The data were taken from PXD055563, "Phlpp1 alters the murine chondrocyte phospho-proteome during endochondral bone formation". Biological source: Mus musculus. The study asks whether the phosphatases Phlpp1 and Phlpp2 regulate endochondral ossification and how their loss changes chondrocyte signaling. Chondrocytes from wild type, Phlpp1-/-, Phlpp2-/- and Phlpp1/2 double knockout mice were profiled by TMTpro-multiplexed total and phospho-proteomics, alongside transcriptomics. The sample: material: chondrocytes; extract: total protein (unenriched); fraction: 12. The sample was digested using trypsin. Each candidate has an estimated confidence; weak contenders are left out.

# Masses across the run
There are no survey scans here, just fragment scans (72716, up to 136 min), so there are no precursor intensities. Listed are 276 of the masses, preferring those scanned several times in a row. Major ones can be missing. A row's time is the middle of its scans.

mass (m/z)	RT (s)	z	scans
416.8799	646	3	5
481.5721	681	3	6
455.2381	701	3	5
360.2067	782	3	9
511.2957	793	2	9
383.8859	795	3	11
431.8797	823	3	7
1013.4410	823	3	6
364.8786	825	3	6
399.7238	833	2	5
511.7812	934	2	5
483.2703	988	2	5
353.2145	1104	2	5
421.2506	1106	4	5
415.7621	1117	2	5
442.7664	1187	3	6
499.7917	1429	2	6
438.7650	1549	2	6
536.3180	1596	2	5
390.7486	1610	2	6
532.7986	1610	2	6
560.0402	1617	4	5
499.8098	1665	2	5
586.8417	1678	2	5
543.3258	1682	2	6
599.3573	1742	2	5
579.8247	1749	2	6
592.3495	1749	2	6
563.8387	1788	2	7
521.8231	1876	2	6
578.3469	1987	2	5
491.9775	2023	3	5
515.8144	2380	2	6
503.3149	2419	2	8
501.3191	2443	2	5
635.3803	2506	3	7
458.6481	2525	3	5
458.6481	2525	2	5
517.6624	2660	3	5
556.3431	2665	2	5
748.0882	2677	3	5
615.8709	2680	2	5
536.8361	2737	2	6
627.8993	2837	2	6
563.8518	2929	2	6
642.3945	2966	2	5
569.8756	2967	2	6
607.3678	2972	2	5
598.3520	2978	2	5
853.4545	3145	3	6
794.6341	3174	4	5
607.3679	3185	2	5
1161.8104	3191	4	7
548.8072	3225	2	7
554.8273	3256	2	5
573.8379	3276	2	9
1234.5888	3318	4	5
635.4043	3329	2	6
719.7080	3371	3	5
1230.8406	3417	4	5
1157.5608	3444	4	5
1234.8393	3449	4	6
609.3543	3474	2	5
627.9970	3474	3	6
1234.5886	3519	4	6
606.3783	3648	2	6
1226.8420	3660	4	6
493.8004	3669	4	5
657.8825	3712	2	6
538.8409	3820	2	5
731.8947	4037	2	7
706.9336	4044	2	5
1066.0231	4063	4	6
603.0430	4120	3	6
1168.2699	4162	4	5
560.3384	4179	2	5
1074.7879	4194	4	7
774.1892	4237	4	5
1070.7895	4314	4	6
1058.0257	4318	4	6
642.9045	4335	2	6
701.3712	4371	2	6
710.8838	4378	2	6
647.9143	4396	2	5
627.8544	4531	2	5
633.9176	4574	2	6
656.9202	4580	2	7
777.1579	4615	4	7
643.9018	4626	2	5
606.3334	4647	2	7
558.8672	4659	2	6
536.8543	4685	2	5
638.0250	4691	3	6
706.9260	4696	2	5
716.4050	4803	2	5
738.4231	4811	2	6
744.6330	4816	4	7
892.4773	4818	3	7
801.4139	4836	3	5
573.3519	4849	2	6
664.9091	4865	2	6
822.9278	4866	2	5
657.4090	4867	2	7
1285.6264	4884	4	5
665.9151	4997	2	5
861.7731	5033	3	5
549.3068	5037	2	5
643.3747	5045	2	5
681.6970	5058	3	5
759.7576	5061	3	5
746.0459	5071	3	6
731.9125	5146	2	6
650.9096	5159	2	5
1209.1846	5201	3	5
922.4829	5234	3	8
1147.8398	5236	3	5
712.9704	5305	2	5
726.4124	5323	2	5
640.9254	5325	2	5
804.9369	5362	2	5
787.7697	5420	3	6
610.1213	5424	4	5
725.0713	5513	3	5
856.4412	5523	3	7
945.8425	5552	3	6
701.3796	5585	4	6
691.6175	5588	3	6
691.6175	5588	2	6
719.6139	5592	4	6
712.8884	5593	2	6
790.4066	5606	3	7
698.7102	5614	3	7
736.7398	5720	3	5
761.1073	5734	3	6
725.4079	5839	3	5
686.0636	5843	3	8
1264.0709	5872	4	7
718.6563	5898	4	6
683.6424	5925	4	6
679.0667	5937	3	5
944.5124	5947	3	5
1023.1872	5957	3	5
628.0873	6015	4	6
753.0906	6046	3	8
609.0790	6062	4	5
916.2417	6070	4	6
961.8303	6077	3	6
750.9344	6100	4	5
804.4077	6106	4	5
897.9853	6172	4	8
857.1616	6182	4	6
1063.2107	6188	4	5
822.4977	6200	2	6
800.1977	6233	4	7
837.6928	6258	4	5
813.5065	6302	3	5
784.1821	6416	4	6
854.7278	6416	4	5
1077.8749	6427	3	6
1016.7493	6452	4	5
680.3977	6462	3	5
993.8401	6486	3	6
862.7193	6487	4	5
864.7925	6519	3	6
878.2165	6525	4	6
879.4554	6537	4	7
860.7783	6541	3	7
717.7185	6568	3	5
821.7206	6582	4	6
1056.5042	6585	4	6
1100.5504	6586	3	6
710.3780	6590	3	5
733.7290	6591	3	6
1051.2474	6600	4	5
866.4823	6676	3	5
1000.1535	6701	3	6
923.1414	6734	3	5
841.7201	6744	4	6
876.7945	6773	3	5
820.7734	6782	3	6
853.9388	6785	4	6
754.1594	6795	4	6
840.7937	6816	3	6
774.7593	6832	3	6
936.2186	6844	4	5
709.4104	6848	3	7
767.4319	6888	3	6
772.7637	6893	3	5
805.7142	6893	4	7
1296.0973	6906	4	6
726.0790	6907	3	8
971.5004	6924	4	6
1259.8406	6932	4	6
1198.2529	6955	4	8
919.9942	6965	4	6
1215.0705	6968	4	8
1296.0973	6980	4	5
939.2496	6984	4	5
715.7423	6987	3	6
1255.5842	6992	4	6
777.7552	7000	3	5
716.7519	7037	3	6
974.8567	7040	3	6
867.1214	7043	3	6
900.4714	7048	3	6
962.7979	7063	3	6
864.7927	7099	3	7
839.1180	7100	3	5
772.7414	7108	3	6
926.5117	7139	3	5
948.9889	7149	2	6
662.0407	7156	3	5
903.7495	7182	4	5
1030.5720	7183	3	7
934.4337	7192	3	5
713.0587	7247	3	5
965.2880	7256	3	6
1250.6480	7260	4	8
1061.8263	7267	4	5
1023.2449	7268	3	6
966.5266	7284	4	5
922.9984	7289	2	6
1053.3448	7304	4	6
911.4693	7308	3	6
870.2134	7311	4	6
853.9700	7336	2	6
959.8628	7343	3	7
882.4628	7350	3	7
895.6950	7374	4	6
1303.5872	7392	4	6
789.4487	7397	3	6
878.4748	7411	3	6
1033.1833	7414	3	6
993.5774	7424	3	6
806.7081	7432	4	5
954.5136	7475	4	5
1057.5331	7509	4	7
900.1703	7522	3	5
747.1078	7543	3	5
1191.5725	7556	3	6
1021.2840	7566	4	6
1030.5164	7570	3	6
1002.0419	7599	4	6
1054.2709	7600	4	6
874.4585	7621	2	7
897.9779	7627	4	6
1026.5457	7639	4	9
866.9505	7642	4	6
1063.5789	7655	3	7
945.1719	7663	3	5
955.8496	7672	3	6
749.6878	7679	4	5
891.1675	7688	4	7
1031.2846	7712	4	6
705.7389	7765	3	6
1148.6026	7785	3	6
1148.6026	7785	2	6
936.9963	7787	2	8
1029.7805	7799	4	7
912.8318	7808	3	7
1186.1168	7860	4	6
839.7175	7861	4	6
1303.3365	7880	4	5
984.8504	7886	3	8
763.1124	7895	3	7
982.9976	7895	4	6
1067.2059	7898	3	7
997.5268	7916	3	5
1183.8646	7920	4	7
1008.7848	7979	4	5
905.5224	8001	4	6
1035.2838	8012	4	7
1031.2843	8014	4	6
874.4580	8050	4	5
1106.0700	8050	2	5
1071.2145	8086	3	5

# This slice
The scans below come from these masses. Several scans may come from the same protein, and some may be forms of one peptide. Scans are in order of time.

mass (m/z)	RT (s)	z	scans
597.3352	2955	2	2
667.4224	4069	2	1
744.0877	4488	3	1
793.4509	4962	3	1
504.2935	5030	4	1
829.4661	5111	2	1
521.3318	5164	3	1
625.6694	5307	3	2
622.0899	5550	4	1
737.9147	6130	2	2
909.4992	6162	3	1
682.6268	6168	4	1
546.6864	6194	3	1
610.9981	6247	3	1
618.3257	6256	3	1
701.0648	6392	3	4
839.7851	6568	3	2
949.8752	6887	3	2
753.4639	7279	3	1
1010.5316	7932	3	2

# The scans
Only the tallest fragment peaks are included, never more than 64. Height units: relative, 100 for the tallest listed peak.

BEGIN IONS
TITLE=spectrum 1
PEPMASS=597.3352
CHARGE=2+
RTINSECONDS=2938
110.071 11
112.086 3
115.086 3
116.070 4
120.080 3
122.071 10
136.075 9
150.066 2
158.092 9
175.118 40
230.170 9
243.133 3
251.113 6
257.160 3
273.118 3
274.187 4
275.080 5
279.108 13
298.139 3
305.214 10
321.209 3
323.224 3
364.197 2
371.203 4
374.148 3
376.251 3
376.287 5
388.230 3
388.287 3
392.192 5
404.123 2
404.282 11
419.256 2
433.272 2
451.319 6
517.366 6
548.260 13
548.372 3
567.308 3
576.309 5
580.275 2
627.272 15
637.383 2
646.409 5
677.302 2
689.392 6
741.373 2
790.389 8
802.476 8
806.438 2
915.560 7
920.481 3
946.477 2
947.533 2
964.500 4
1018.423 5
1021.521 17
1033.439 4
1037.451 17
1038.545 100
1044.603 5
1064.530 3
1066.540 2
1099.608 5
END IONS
Assigned peaks:
y1: 175.118
y4: 548.260
b1: 404.282
intact tag: 305.214
y1-NH3: 158.092
y6: 790.389
b2: 517.366
b3: 646.409
a1: 376.287
y3-NH3: 371.203
y2: 274.187
y2-NH3: 257.160
b5: 920.481
Imm-R-NH3: 112.086
C[+57.0215]NV internal: 374.148
y3: 388.230
EC[+57.0215]N internal: 404.123
b4: 806.438
y5: 677.302
Proposed peptide: [+304.2071]-VIEC[+57.0215]NVR
Estimated probability: 99%
From: Multifunctional protein CAD (Cad, B2RQC6)

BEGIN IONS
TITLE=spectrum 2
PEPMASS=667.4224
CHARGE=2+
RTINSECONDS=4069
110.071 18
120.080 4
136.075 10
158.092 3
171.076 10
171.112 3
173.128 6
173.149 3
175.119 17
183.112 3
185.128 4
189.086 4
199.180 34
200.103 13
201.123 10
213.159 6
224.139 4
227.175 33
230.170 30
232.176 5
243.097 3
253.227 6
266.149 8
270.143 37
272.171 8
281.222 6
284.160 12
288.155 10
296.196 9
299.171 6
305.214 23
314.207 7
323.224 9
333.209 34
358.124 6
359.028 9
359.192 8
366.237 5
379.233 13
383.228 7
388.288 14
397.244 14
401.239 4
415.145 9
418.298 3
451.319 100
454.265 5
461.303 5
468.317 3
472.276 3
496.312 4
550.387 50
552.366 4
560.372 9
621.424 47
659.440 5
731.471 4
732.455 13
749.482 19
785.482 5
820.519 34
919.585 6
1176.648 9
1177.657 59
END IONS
Assigned peaks:
y1: 451.319
y2: 550.387
y3: 621.424
STV-H2O internal: 270.143
a2: 199.180
y5: 820.519
b2: 227.175
intact tag: 305.214
y4: 749.482
b4-H2O: 397.244
y4-NH3: 732.455
AQ internal: 200.103
ST-H2O internal: 171.076
LS internal: 201.123
STV internal: 288.155
b3-H2O: 296.196
STVA internal: 359.192
b3: 314.207
VAQ internal: 299.171
y6: 919.585
LS-CO internal: 173.128
b5-H2O: 496.312
y4-H2O: 731.471
LSTV internal: 401.239
ST internal: 189.086
LS-H2O internal: 183.112
VA internal: 171.112
Proposed peptide: LLSTVAQAVK[+304.2071]
Estimated probability: 99%
From: Protein disulfide-isomerase A5 (Pdia5, Q921X9)

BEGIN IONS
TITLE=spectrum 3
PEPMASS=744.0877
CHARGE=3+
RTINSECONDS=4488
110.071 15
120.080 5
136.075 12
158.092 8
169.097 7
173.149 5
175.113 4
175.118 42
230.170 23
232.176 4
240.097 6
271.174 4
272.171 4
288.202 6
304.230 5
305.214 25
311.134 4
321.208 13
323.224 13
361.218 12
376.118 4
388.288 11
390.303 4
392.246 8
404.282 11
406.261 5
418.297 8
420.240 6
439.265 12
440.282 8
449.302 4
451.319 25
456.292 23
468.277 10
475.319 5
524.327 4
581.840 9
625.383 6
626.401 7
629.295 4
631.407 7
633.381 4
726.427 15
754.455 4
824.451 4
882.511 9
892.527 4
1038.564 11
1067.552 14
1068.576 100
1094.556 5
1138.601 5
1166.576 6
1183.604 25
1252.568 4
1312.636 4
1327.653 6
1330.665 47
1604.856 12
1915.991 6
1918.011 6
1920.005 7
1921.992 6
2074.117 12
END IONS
Assigned peaks:
y10: 1068.576
y1: 175.118
y11: 1183.604
intact tag: 305.214
y4: 456.292
Imm-Y: 136.075
b8: 1604.856
y4-NH3: 439.265
b1: 468.277
y8: 882.511
b4++: 581.840
a1: 440.282
y1-NH3: 158.092
y6: 626.401
PA internal: 169.097
y11-NH3: 1166.576
y2: 288.202
Imm-F: 120.080
y7: 754.455
y2-NH3: 271.174
b3++: 524.327
Proposed peptide: [+304.2071]-YFK[+304.2071]N[+0.9840]GEQQAVPALR
Estimated probability: 99%
From: Protein disulfide-isomerase A5 (Pdia5, Q921X9)

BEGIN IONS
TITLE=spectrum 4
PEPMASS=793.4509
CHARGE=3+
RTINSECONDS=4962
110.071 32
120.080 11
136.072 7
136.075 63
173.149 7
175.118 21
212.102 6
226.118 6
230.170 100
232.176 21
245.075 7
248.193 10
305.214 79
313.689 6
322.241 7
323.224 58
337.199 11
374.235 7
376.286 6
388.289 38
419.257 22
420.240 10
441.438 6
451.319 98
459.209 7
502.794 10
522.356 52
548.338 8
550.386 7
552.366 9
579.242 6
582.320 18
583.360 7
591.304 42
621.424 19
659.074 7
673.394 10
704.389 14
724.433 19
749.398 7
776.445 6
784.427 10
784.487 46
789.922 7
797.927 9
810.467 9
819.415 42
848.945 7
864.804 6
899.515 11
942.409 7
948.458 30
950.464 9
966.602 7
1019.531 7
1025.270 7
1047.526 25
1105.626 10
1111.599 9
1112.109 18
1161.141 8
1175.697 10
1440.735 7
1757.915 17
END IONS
Assigned peaks:
y1: 451.319
intact tag: 305.214
Imm-Y: 136.075
y2: 522.356
y4: 784.487
b5: 819.415
b3: 591.304
b6: 948.458
b7: 1047.526
b1: 419.257
y3: 621.424
b10: 1757.915
b4: 704.389
y5: 899.515
VK[+304.2071]DY internal: 810.467
b9++: 797.927
K[+304.2071]D internal: 548.338
a7: 1019.531
DE internal: 245.075
DEVK[+304.2071] internal: 776.445
Proposed peptide: [+304.2071]-NGDLDEVK[+304.2071]DYVAK[+304.2071]
Estimated probability: 99%
From: Myotrophin (Mtpn, P62774)

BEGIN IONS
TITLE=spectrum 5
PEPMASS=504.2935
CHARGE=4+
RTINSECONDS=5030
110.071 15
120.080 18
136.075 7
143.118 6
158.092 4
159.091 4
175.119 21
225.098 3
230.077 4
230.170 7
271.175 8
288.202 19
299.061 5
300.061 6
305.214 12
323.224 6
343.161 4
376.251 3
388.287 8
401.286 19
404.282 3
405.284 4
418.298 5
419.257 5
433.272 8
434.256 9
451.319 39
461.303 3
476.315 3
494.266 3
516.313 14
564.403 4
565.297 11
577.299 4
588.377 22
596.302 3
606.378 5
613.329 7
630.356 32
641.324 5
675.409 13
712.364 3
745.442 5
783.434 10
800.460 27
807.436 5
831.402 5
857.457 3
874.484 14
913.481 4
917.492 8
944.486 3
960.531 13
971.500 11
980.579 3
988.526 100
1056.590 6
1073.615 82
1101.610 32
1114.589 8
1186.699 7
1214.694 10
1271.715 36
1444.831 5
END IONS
Assigned peaks:
b5: 988.526
a6: 1073.615
b8: 1271.715
y5: 630.356
b6: 1101.610
y7: 800.460
y1: 175.119
y3: 401.286
y2: 288.202
Imm-F: 120.080
Imm-H: 110.071
b4: 874.484
y4: 516.313
a5: 960.531
intact tag: 305.214
b5-NH3: 971.500
b7: 1214.694
y7-NH3: 783.434
y2-NH3: 271.175
y5-NH3: 613.329
a7: 1186.699
b11++: 807.436
b3: 745.442
ND internal: 230.077
IND internal: 343.161
y1-NH3: 158.092
b4-NH3: 857.457
Proposed peptide: [+304.2071]-FRHENIIGINDIIR
Estimated probability: 99%
From: Mitogen-activated protein kinase 1 (Mapk1, P63085)

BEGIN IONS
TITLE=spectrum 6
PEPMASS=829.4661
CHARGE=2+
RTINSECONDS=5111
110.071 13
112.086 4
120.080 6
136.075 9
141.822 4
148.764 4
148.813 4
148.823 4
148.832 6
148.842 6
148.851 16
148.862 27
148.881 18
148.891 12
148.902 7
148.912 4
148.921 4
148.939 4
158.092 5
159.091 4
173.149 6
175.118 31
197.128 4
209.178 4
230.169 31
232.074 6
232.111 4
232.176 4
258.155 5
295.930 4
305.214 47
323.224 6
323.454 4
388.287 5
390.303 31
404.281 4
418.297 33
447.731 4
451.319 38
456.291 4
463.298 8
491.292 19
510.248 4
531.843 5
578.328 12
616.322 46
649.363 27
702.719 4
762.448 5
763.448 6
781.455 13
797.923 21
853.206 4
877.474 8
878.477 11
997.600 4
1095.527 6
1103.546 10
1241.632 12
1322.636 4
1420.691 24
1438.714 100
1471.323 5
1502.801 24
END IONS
Assigned peaks:
intact tag: 305.214
y1: 451.319
b1: 418.297
a1: 390.303
b3: 649.363
y4: 781.455
b2: 578.328
y5-H2O: 878.477
b5: 877.474
y4-H2O: 763.448
b4: 762.448
Proposed peptide: [+304.2071]-IC[+57.0215]ALDC[+57.0215]GLK[+304.2071]
Estimated probability: 80%
From: Multifunctional protein CAD (Cad, B2RQC6), if the peptide is right

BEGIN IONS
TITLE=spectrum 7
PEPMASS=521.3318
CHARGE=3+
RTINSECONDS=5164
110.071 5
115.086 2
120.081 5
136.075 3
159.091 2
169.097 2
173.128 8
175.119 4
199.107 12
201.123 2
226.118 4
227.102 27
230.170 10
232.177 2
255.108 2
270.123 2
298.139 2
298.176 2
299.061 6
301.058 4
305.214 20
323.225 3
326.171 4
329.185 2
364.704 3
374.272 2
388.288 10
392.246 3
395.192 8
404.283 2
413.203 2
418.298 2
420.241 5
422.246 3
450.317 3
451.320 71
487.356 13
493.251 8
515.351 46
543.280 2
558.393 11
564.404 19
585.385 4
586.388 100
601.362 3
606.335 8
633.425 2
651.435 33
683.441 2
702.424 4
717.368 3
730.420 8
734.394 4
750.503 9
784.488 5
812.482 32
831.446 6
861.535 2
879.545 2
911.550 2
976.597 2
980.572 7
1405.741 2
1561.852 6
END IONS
Assigned peaks:
b3: 586.388
y1: 451.320
b2: 515.351
y3: 651.435
b5: 812.482
PE internal: 227.102
intact tag: 305.214
y2: 564.404
a2: 487.356
PE-CO internal: 199.107
a3: 558.393
y4: 750.503
SI-CO internal: 173.128
b7-H2O: 980.572
a5: 784.488
PEV internal: 326.171
PEVS internal: 413.203
y5: 879.545
APE internal: 298.139
y5-H2O: 861.535
a1: 374.272
y3-H2O: 633.425
SI internal: 201.123
AP internal: 169.097
b4: 683.441
y6: 976.597
b6: 911.550
Proposed peptide: [+304.2071]-PLAPEVSIK[+304.2071]
Estimated probability: 99%
From: Multifunctional protein CAD (Cad, B2RQC6)

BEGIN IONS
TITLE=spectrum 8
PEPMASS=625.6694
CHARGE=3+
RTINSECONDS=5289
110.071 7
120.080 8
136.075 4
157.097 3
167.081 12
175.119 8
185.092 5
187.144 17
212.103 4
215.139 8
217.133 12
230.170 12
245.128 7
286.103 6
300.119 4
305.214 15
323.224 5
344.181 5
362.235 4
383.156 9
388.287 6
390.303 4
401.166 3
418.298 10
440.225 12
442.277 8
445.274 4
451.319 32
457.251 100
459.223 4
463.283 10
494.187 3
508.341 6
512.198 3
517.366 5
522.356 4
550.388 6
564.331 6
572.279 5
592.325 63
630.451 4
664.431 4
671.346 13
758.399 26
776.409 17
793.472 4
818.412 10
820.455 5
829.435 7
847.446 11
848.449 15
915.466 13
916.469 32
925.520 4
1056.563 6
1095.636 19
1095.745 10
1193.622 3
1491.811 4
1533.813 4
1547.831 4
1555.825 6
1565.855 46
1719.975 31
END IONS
Assigned peaks:
y4: 457.251
b3: 592.325
b5-H2O: 758.399
b5: 776.409
intact tag: 305.214
y8: 915.466
y6: 671.346
PF-CO internal: 217.133
PS-H2O internal: 167.081
y4-NH3: 440.225
b6: 847.446
y7: 818.412
b2: 463.283
y1: 175.119
Imm-F: 120.080
PF internal: 245.128
b6-H2O: 829.435
a3: 564.331
y5: 572.279
PS internal: 185.092
PN internal: 212.103
b2-H2O: 445.274
b1: 362.235
PFVD internal: 459.223
PS-CO internal: 157.097
Proposed peptide: [+304.2071]-GTEPSALPFVDPNAR
Estimated probability: 99%
From: Multifunctional protein CAD (Cad, B2RQC6)

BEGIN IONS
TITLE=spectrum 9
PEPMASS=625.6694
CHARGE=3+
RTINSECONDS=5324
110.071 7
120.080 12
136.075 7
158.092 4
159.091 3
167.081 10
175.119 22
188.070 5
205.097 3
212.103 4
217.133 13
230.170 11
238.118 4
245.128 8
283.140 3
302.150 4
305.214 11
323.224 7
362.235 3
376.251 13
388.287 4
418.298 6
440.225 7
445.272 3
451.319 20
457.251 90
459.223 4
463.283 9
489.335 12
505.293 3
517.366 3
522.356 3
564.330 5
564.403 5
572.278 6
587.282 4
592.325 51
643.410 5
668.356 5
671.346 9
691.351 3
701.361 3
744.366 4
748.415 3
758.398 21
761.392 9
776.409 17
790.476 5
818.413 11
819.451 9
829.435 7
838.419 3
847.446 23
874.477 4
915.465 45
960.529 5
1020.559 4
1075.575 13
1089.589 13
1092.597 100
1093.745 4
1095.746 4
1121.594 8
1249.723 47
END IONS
The same precursor as scan 8. Shared peaks include that scan's b5, b6, y1, y4, y5, y6, y7 and y8.
Assigned peaks:
y4: 457.251
b3: 592.325
y8: 915.465
b6: 847.446
y1: 175.119
b5-H2O: 758.398
b5: 776.409
PF-CO internal: 217.133
Imm-F: 120.080
y7: 818.413
intact tag: 305.214
y6: 671.346
b2: 463.283
a6: 819.451
PF internal: 245.128
b6-H2O: 829.435
y4-NH3: 440.225
y5: 572.278
a3: 564.330
b7: 960.529
PFVD internal: 459.223
y1-NH3: 158.092
PN internal: 212.103
b1: 362.235
b2-H2O: 445.272
PNA internal: 283.140
a5: 748.415
Proposed peptide: [+304.2071]-GTEPSALPFVDPNAR
Estimated probability: 99%
From: Multifunctional protein CAD (Cad, B2RQC6)

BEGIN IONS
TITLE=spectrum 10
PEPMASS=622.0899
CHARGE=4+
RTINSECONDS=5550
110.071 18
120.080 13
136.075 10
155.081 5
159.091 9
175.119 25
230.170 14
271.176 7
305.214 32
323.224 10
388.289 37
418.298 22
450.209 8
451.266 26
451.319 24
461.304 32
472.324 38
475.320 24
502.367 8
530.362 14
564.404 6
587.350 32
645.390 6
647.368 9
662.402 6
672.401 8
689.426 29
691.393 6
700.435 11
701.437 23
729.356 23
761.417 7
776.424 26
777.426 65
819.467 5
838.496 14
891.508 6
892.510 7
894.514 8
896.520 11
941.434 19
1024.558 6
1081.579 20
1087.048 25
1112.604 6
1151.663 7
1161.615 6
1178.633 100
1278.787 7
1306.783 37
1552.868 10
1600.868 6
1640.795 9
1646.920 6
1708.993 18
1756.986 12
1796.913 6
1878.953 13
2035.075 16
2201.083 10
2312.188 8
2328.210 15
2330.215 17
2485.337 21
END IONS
Assigned peaks:
intact tag: 305.214
b3: 689.426
y3: 451.266
y1: 175.119
y5: 729.356
p: 2485.337
y7: 941.434
b11: 2035.075
Imm-F: 120.080
b9: 1756.986
Imm-Y: 136.075
b3-NH3: 672.401
y2-NH3: 271.176
b6: 1112.604
y11: 1796.913
b4-NH3: 819.467
Proposed peptide: [+304.2071]-RLDFFEK[+304.2071]PDYDYLR
Estimated probability: 90%
From: Casein kinase I isoform gamma-2 (Csnk1g2, Q8BVP5) (or a close relative)
Likely interfering peptide: [+304.2071]-LGWDPK[+304.2071]PGEGHLDALLR, charge 4, m/z 621.36; its peaks: y4 472.324, b2 475.320, y5 587.350, y6 700.435, b4 776.424, y8 894.514

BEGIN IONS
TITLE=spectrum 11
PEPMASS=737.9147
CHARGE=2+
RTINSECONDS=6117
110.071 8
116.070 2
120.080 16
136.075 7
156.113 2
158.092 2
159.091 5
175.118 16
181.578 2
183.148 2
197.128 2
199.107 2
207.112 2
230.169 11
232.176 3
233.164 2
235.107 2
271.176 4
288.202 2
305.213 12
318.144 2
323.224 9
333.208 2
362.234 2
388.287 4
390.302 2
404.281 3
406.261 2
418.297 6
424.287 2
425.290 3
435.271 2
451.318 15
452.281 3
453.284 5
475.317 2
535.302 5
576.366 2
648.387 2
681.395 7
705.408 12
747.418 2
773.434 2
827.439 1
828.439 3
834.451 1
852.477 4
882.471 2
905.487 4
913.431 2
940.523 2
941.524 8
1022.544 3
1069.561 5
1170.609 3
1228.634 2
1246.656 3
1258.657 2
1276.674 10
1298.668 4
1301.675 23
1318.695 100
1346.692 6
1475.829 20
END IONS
Assigned peaks:
y1: 175.118
Imm-F: 120.080
intact tag: 305.213
b4: 705.408
b2: 535.302
y9: 1069.561
y2-NH3: 271.176
b5: 852.477
b7-H2O: 1022.544
b1: 406.261
y1-NH3: 158.092
b3: 648.387
y3: 435.271
y8: 940.523
y2: 288.202
y7: 827.439
Proposed peptide: [+304.2071]-TELGFTSFIR
Estimated probability: 99%
From: Protein disulfide-isomerase A5 (Pdia5, Q921X9)

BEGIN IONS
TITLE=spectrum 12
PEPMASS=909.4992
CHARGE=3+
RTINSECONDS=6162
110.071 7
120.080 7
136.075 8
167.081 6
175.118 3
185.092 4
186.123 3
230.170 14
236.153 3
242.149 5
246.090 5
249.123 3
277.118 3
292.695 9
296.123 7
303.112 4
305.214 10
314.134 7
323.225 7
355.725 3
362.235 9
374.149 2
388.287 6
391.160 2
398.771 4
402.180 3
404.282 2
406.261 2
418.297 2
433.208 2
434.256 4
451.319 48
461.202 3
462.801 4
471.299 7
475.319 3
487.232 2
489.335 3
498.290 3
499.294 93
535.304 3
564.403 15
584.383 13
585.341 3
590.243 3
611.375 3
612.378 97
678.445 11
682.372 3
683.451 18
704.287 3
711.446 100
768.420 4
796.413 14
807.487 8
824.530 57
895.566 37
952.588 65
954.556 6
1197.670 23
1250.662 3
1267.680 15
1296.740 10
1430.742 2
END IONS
Assigned peaks:
b4: 711.446
b3: 612.378
b2: 499.294
b7: 952.588
b5: 824.530
y1: 451.319
b6: 895.566
b9: 1197.670
a4: 683.451
y8: 1267.680
y2: 564.403
a3: 584.383
y3: 678.445
intact tag: 305.214
b10: 1296.740
b1: 362.235
y4: 807.487
Imm-Y: 136.075
Imm-F: 120.080
a2: 471.299
PSE-H2O internal: 296.123
PSE internal: 314.134
Imm-H: 110.071
PS-H2O internal: 167.081
y5: 954.556
LAG internal: 242.149
MN internal: 246.090
PS internal: 185.092
GMN internal: 303.112
PSEFEN internal: 704.287
EF internal: 277.118
PSEFE internal: 590.243
GMNV internal: 402.180
EF-CO internal: 249.123
PSEF internal: 461.202
y8-NH3: 1250.662
FEN internal: 391.160
y9: 1430.742
AGMN internal: 374.149
Proposed peptide: [+304.2071]-GHIVLAGMNVYPSEFENIK[+304.2071]
Estimated probability: 99%
From: Protein disulfide-isomerase A5 (Pdia5, Q921X9)

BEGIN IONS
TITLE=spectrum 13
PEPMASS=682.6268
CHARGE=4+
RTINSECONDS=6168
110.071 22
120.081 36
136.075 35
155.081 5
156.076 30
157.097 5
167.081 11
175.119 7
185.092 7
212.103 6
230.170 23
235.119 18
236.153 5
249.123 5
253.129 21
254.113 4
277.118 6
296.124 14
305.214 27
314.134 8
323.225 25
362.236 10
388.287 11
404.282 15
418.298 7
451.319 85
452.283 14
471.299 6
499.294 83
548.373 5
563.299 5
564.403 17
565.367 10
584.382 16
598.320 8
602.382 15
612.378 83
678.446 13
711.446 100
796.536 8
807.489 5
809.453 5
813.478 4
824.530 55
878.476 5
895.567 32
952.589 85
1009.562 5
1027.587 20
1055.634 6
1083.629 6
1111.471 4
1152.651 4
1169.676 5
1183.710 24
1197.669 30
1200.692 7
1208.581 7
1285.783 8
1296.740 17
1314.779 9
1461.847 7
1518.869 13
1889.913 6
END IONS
Assigned peaks:
b4: 711.446
b7: 952.589
y1: 451.319
b3: 612.378
b2: 499.294
b5: 824.530
Imm-F: 120.081
Imm-Y: 136.075
b6: 895.567
b9: 1197.669
intact tag: 305.214
Imm-H: 110.071
b10: 1296.740
y2: 564.403
a3: 584.382
PSE-H2O internal: 296.124
y3: 678.446
PS-H2O internal: 167.081
b1: 362.236
a5: 796.536
PSE internal: 314.134
PS internal: 185.092
a2: 471.299
b8: 1083.629
EF internal: 277.118
a8: 1055.634
EF-CO internal: 249.123
PS-CO internal: 157.097
y4: 807.489
a9: 1169.676
Proposed peptide: [+304.2071]-GHIVLAGMNVYPSEFENIK[+304.2071] with an M+1 precursor
Estimated probability: 99%
From: Protein disulfide-isomerase A5 (Pdia5, Q921X9)

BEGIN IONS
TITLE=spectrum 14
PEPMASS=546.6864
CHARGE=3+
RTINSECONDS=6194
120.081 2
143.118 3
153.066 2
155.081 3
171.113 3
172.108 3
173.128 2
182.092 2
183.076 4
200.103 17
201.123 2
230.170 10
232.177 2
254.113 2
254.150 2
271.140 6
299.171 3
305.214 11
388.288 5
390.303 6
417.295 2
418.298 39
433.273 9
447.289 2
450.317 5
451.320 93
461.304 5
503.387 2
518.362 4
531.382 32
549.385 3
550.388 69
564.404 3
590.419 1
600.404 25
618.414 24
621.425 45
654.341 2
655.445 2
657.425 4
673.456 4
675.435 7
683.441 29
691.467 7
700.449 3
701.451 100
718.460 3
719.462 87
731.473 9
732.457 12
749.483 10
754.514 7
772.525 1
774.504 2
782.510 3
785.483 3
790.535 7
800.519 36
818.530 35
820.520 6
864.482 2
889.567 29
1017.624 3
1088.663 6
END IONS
Relative to scan 2, this peptide measures about 304.21 Da heavier. Shared peaks include scan 2's y1, y2, y3, y4 and y5. Shifted by that mass: that scan's b2 to 531.382, b3 to 618.414.
Assigned peaks:
b4-H2O: 701.451
y1: 451.320
b4: 719.462
y2: 550.388
y3: 621.425
b1: 418.298
b5-H2O: 800.519
b5: 818.530
b2: 531.382
b6: 889.567
b3-H2O: 600.404
b3: 618.414
AQ internal: 200.103
y4-NH3: 732.457
intact tag: 305.214
y4: 749.483
y4-H2O: 731.473
a5: 790.535
a4: 691.467
y5: 820.520
a1: 390.303
b8: 1088.663
AQA internal: 271.140
VA-CO internal: 143.118
AQ-CO internal: 172.108
VA internal: 171.113
b7: 1017.624
VAQ internal: 299.171
LS-CO internal: 173.128
LS internal: 201.123
a2: 503.387
a3: 590.419
Proposed peptide: [+304.2071]-LLSTVAQAVK[+304.2071]
Estimated probability: 99%
From: Protein disulfide-isomerase A5 (Pdia5, Q921X9)

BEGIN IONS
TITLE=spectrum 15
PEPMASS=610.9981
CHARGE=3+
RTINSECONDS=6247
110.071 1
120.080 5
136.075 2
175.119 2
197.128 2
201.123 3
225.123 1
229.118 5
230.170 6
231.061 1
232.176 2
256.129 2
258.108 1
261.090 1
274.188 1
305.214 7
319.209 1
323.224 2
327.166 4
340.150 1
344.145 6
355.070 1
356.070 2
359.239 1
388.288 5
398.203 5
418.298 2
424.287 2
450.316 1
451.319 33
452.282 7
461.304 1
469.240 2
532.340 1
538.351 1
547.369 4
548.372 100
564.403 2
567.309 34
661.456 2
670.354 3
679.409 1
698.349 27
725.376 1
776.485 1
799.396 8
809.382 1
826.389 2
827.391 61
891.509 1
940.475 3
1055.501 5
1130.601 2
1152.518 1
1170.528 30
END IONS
Assigned peaks:
y2: 548.372
b4: 827.391
b2: 567.309
y1: 451.319
b7: 1170.528
b3: 698.349
a4: 799.396
b1: 452.282
intact tag: 305.214
LDD internal: 344.145
Imm-F: 120.080
b6: 1055.501
LD internal: 229.118
a3: 670.354
b5: 940.475
LD-CO internal: 201.123
a1: 424.287
y3: 661.456
DD internal: 231.061
y4: 776.485
b7-H2O: 1152.518
b4-H2O: 809.382
ME internal: 261.090
y5: 891.509
Proposed peptide: [+304.2071]-FDMELDDLPK[+304.2071]
Estimated probability: 99%
From: Mitogen-activated protein kinase 1 (Mapk1, P63085) (or a close relative)

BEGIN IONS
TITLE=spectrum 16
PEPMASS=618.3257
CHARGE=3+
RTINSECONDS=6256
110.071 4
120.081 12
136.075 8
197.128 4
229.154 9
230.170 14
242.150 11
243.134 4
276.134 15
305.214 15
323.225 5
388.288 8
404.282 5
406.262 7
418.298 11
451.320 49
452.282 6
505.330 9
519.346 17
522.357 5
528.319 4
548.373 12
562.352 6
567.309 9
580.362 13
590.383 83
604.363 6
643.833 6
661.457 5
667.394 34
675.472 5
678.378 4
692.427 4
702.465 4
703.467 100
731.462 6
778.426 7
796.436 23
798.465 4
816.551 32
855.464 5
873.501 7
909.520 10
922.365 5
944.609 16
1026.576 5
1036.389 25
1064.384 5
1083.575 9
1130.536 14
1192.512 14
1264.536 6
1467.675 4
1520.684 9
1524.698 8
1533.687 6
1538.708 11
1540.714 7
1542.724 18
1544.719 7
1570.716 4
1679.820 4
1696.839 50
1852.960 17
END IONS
Assigned peaks:
y1: 451.320
p: 1852.960
intact tag: 305.214
b7: 1192.512
y2: 548.373
Imm-F: 120.081
b2: 567.309
b1: 452.282
y8++: 643.833
y6: 1026.576
y3: 661.457
y4: 798.465
Proposed peptide: [+304.2071]-FDMELDDLPK[+304.2071] with a sodium ion in place of a proton (+21.982 Da); the site is not settled
Estimated probability: 40%
From: Mitogen-activated protein kinase 1 (Mapk1, P63085) (or a close relative), if the peptide is right

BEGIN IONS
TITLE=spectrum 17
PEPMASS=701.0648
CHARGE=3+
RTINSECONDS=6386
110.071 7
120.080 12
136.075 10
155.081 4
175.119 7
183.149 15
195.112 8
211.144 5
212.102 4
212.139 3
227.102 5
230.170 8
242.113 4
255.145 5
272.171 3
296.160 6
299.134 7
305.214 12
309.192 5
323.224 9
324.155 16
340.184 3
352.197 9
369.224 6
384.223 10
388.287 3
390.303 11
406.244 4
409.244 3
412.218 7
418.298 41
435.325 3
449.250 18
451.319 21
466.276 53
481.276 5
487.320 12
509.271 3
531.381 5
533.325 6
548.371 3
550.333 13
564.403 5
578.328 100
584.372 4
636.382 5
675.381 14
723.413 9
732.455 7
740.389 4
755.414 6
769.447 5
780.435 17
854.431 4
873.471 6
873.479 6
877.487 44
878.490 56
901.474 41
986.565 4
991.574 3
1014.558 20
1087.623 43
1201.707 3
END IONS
Assigned peaks:
b2: 578.328
y4: 466.276
y9: 877.487
y11: 1087.623
b5: 901.474
b1: 418.298
b6: 1014.558
y4-NH3: 449.250
y8: 780.435
PPE internal: 324.155
LP-CO internal: 183.149
b3: 675.381
a2: 550.333
intact tag: 305.214
a1: 390.303
y3-NH3: 352.197
y7: 723.413
PP internal: 195.112
PGSGL internal: 412.218
y1: 175.119
PGSG internal: 299.134
y3: 369.224
a5: 873.479
LP internal: 211.144
y6: 636.382
PE internal: 227.102
y2-NH3: 255.145
PG internal: 155.081
a6: 986.565
PGS internal: 242.113
PIPGSG internal: 509.271
y2: 272.171
PEL internal: 340.184
Proposed peptide: [+304.2071]-LC[+57.0215]PPELPIPGSGLPPPR
Estimated probability: 99%
From: Multifunctional protein CAD (Cad, B2RQC6)

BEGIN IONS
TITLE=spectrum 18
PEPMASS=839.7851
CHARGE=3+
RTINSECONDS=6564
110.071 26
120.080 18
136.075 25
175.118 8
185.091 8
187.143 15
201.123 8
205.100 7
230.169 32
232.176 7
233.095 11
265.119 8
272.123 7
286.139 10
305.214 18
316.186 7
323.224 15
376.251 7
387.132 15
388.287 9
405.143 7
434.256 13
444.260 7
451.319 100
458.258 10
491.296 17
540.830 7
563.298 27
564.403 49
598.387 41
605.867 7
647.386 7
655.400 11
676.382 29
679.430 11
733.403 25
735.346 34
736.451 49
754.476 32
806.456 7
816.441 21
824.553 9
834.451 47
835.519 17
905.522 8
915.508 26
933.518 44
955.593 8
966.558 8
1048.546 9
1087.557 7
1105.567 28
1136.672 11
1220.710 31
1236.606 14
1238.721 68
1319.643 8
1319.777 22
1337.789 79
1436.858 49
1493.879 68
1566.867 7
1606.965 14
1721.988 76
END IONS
Assigned peaks:
y1: 451.319
y2: 564.403
y4: 736.451
b5: 834.451
b6: 933.518
b3: 676.382
b8: 1105.567
b2: 563.298
b6-H2O: 915.508
b4: 733.403
b5-H2O: 816.441
intact tag: 305.214
y5: 835.519
b9: 1236.606
b1: 434.256
y3: 679.430
GDL internal: 286.139
b7: 1048.546
y6: 966.558
b10-H2O: 1319.643
a6: 905.522
a5: 806.456
N[+0.9840]GMT internal: 405.143
b8-H2O: 1087.557
TIT internal: 316.186
VN[+0.9840]G internal: 272.123
Proposed peptide: [+304.2071]-EELGTVN[+0.9840]GMTITMVGDLK[+304.2071]
Estimated probability: 99%
From: Multifunctional protein CAD (Cad, B2RQC6)

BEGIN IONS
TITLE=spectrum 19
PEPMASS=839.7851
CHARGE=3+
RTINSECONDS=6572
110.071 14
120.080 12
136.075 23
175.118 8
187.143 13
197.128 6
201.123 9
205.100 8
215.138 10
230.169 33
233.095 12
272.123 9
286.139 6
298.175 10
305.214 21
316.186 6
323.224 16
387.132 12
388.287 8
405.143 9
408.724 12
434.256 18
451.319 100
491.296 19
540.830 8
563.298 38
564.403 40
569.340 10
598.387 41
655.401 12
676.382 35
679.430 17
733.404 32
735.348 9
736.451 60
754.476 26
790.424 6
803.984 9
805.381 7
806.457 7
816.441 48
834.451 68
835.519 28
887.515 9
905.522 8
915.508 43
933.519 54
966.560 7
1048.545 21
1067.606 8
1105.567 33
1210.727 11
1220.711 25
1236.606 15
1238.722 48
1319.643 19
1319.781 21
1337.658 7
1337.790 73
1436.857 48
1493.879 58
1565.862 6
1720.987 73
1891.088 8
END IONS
The same precursor as scan 18 and at about the same time. The peaks in common include that scan's b8, b9, y1, y2, y3, y4, y5 and y6.
Assigned peaks:
y1: 451.319
b5: 834.451
y4: 736.451
b6: 933.519
b5-H2O: 816.441
b6-H2O: 915.508
y2: 564.403
b2: 563.298
b3: 676.382
b8: 1105.567
b4: 733.404
y5: 835.519
intact tag: 305.214
b7: 1048.545
b10-H2O: 1319.643
b1: 434.256
y3: 679.430
b9: 1236.606
TI-CO internal: 187.143
MT internal: 233.095
TI internal: 215.138
TIT-H2O internal: 298.175
N[+0.9840]GMT internal: 405.143
TV internal: 201.123
VN[+0.9840]G internal: 272.123
y7: 1067.606
MT-CO internal: 205.100
a6: 905.522
a5: 806.457
y6: 966.560
b10: 1337.658
GDL internal: 286.139
TI-H2O internal: 197.128
TIT internal: 316.186
Proposed peptide: [+304.2071]-EELGTVN[+0.9840]GMTITMVGDLK[+304.2071]
Estimated probability: 99%
From: Multifunctional protein CAD (Cad, B2RQC6)

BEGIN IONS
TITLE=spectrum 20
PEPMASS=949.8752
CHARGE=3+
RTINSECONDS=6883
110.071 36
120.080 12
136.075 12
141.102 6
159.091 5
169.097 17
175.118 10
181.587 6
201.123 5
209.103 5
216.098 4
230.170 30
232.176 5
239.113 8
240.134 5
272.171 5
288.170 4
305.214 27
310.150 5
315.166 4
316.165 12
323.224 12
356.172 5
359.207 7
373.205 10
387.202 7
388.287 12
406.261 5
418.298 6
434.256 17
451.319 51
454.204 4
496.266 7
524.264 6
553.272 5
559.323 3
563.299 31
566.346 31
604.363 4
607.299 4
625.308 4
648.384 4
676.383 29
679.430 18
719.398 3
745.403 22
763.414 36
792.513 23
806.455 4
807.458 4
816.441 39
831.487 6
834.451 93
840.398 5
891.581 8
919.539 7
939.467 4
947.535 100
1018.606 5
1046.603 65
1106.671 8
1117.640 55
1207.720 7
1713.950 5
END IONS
Assigned peaks:
b6: 947.535
b5: 834.451
b7: 1046.603
b8: 1117.640
y1: 451.319
b5-H2O: 816.441
Imm-H: 110.071
b4: 763.414
b2: 563.299
y2: 566.346
b3: 676.383
intact tag: 305.214
y4: 792.513
b4-H2O: 745.403
y3: 679.430
b1: 434.256
AP internal: 169.097
PAF internal: 316.165
Imm-F: 120.080
y5: 891.581
HT internal: 239.113
y7: 1106.671
a6: 919.539
y8: 1207.720
APAF internal: 387.202
PAFAH internal: 524.264
AP-CO internal: 141.102
a7: 1018.606
a1: 406.261
AH internal: 209.103
y13-NH3: 1713.950
APA internal: 240.134
LS internal: 201.123
AHT internal: 310.150
FAH internal: 356.172
PAFAHT internal: 625.308
SQV internal: 315.166
HTSQ internal: 454.204
a5: 806.455
SQ internal: 216.098
y8++: 604.363
a3: 648.384
Proposed peptide: [+304.2071]-EELSALVAPAFAHTSQVLIDK[+304.2071]
Estimated probability: 99%
From: Multifunctional protein CAD (Cad, B2RQC6)

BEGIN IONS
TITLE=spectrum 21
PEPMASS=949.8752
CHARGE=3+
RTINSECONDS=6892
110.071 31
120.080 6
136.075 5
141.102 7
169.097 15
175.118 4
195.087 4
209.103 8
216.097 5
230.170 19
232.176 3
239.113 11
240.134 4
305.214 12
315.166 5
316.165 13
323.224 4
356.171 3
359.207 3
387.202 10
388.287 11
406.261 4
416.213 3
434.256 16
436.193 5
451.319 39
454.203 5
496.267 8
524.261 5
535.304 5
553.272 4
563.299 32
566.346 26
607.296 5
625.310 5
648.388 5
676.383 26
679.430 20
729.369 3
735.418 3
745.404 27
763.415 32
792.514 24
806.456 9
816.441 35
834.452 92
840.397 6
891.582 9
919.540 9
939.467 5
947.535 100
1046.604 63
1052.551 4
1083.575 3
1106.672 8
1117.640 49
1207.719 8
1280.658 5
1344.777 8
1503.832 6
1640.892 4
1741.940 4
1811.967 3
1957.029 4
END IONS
The same precursor as scan 20 and at about the same time. The peaks in common include scan 20's b8, y1, y2, y3, y4, y5, y7 and y8.
Assigned peaks:
b6: 947.535
b5: 834.452
b7: 1046.604
b8: 1117.640
y1: 451.319
b5-H2O: 816.441
b4: 763.415
b2: 563.299
Imm-H: 110.071
b4-H2O: 745.404
y2: 566.346
b3: 676.383
y4: 792.514
y3: 679.430
b1: 434.256
AP internal: 169.097
PAF internal: 316.165
intact tag: 305.214
HT internal: 239.113
APAF internal: 387.202
a5: 806.456
y5: 891.582
a6: 919.540
y7: 1106.672
y8: 1207.719
AH internal: 209.103
y9: 1344.777
AP-CO internal: 141.102
b12: 1503.832
Imm-F: 120.080
a2: 535.304
PAFAHT internal: 625.310
HTSQ internal: 454.203
PAFAH internal: 524.261
a3: 648.388
SQV internal: 315.166
SQ internal: 216.097
b14: 1741.940
APA internal: 240.134
b16: 1957.029
a1: 406.261
b13: 1640.892
TSQV internal: 416.213
a4: 735.418
FAH internal: 356.171
Proposed peptide: [+304.2071]-EELSALVAPAFAHTSQVLIDK[+304.2071]
Estimated probability: 99%
From: Multifunctional protein CAD (Cad, B2RQC6)

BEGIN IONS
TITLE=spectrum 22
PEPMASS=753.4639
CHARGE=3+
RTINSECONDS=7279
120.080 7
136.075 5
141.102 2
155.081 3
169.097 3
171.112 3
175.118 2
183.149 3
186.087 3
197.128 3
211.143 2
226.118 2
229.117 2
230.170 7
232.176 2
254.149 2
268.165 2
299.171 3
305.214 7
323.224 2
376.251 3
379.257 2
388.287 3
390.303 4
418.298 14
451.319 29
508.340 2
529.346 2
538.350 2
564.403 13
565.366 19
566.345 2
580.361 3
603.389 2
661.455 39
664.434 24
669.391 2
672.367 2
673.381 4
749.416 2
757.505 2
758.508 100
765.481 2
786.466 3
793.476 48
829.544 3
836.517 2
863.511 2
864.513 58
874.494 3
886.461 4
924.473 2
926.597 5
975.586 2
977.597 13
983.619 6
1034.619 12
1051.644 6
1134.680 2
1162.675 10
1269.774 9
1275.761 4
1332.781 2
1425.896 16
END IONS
Assigned peaks:
y4: 758.508
b5: 864.513
b4: 793.476
y3: 661.455
y1: 451.319
b3: 664.434
b2: 565.366
b1: 418.298
b6: 977.597
y2: 564.403
b7: 1034.619
b8: 1162.675
Imm-F: 120.080
intact tag: 305.214
y7: 983.619
y6: 926.597
a1: 390.303
b9: 1275.761
GP internal: 155.081
PL-CO internal: 183.149
y5: 829.544
LGQ internal: 299.171
LG internal: 171.112
GQ internal: 186.087
PA internal: 169.097
IGP internal: 268.165
GPA internal: 226.118
a5: 836.517
b10: 1332.781
a8: 1134.680
PL internal: 211.143
PA-CO internal: 141.102
a4: 765.481
VE internal: 229.117
Proposed peptide: [+304.2071]-LFVEALGQIGPAPPLK[+304.2071]
Estimated probability: 99%
From: Multifunctional protein CAD (Cad, B2RQC6)

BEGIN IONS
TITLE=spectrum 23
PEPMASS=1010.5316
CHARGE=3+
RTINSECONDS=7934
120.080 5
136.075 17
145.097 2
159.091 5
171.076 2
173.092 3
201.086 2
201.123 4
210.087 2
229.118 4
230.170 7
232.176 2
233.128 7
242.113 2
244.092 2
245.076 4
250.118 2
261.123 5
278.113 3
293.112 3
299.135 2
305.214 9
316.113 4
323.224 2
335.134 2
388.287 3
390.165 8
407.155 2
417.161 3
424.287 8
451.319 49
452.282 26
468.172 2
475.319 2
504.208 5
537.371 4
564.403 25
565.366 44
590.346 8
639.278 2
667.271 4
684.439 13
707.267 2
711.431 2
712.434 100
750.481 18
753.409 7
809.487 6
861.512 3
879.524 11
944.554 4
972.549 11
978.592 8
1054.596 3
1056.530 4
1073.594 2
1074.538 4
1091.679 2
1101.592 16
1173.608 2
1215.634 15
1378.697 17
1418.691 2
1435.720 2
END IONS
Assigned peaks:
b3: 712.434
y1: 451.319
b2: 565.366
b1: 452.282
y2: 564.403
y3: 750.481
Imm-Y: 136.075
b8: 1378.697
b6: 1101.592
b7: 1215.634
a3: 684.439
b5: 972.549
y4: 879.524
intact tag: 305.214
a1: 424.287
PYE internal: 390.165
y5: 978.592
PY-CO internal: 233.128
b4: 809.487
PY internal: 261.123
Imm-W: 159.091
PYEN internal: 504.208
Imm-F: 120.080
a5: 944.554
AED internal: 316.113
ED internal: 245.076
DI-CO internal: 201.123
a2: 537.371
DI internal: 229.118
PYENY internal: 667.271
TA internal: 173.092
y4-H2O: 861.512
TAED internal: 417.161
YE internal: 293.112
NY internal: 278.113
b9-NH3: 1418.691
NY-CO internal: 250.118
YEN internal: 407.155
a6: 1073.594
EN internal: 244.092
NYG internal: 335.134
b9: 1435.720
AE internal: 201.086
TA-CO internal: 145.097
y6: 1091.679
Proposed peptide: [+304.2071]-FLFPYENYGSTAEDIVEWLK[+304.2071]
Estimated probability: 99%
From: Protein disulfide-isomerase A5 (Pdia5, Q921X9)

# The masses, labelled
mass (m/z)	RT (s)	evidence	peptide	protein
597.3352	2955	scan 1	[+304.2071]-VIEC[+57.0215]NVR	Cad
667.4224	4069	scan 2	LLSTVAQAVK[+304.2071]	Pdia5
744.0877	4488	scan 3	[+304.2071]-YFK[+304.2071]N[+0.9840]GEQQAVPALR	Pdia5
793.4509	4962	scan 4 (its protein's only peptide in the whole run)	[+304.2071]-NGDLDEVK[+304.2071]DYVAK[+304.2071]	Mtpn (rests on one peptide)
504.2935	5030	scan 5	[+304.2071]-FRHENIIGINDIIR	Mapk1
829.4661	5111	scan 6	[+304.2071]-IC[+57.0215]ALDC[+57.0215]GLK[+304.2071] (uncertain)	Cad, if the peptide is right
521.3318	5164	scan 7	[+304.2071]-PLAPEVSIK[+304.2071]	Cad
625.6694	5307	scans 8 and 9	[+304.2071]-GTEPSALPFVDPNAR	Cad
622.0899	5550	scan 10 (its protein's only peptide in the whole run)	[+304.2071]-RLDFFEK[+304.2071]PDYDYLR	Csnk1g2 (or a close relative) (rests on one peptide)
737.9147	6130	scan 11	[+304.2071]-TELGFTSFIR	Pdia5
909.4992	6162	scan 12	[+304.2071]-GHIVLAGMNVYPSEFENIK[+304.2071]	Pdia5
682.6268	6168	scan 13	[+304.2071]-GHIVLAGMNVYPSEFENIK[+304.2071] with an M+1 precursor	Pdia5
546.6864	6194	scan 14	[+304.2071]-LLSTVAQAVK[+304.2071]	Pdia5
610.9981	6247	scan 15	[+304.2071]-FDMELDDLPK[+304.2071]	Mapk1 (or a close relative)
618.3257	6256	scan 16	[+304.2071]-FDMELDDLPK[+304.2071] and a sodium ion in place of a proton (+21.982 Da), position not fixed by the fragments (only a guess)	Mapk1 (or a close relative), if the peptide is right
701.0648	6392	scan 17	[+304.2071]-LC[+57.0215]PPELPIPGSGLPPPR	Cad
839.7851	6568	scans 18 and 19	[+304.2071]-EELGTVN[+0.9840]GMTITMVGDLK[+304.2071]	Cad
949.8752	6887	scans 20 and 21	[+304.2071]-EELSALVAPAFAHTSQVLIDK[+304.2071]	Cad
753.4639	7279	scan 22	[+304.2071]-LFVEALGQIGPAPPLK[+304.2071]	Cad
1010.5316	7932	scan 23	[+304.2071]-FLFPYENYGSTAEDIVEWLK[+304.2071]	Pdia5

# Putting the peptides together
- Scans 1, 7, 8, 9, 17, 18, 19, 20, 21 and 22: 7 peptides of Multifunctional protein CAD (Cad, B2RQC6). These scans cover residues 142-165, 378-394, 572-592, 1212-1218, 1435-1450 and 2065-2082 of its 2225 residues. Scan 6 may belong here too.
- Scans 2, 3, 11, 12, 13, 14 and 23: 5 peptides of Protein disulfide-isomerase A5 (Pdia5, Q921X9). These scans cover residues 64-73, 199-217, 236-255, 355-368 and 491-500 of its 517 residues.
- Scans 5 and 15: 2 peptides of Mitogen-activated protein kinase 1 (Mapk1, P63085). These scans cover residues 76-89 and 329-338 of its 358 residues. 1 of the peptides could also come from a close relative. Scan 16 may belong here too.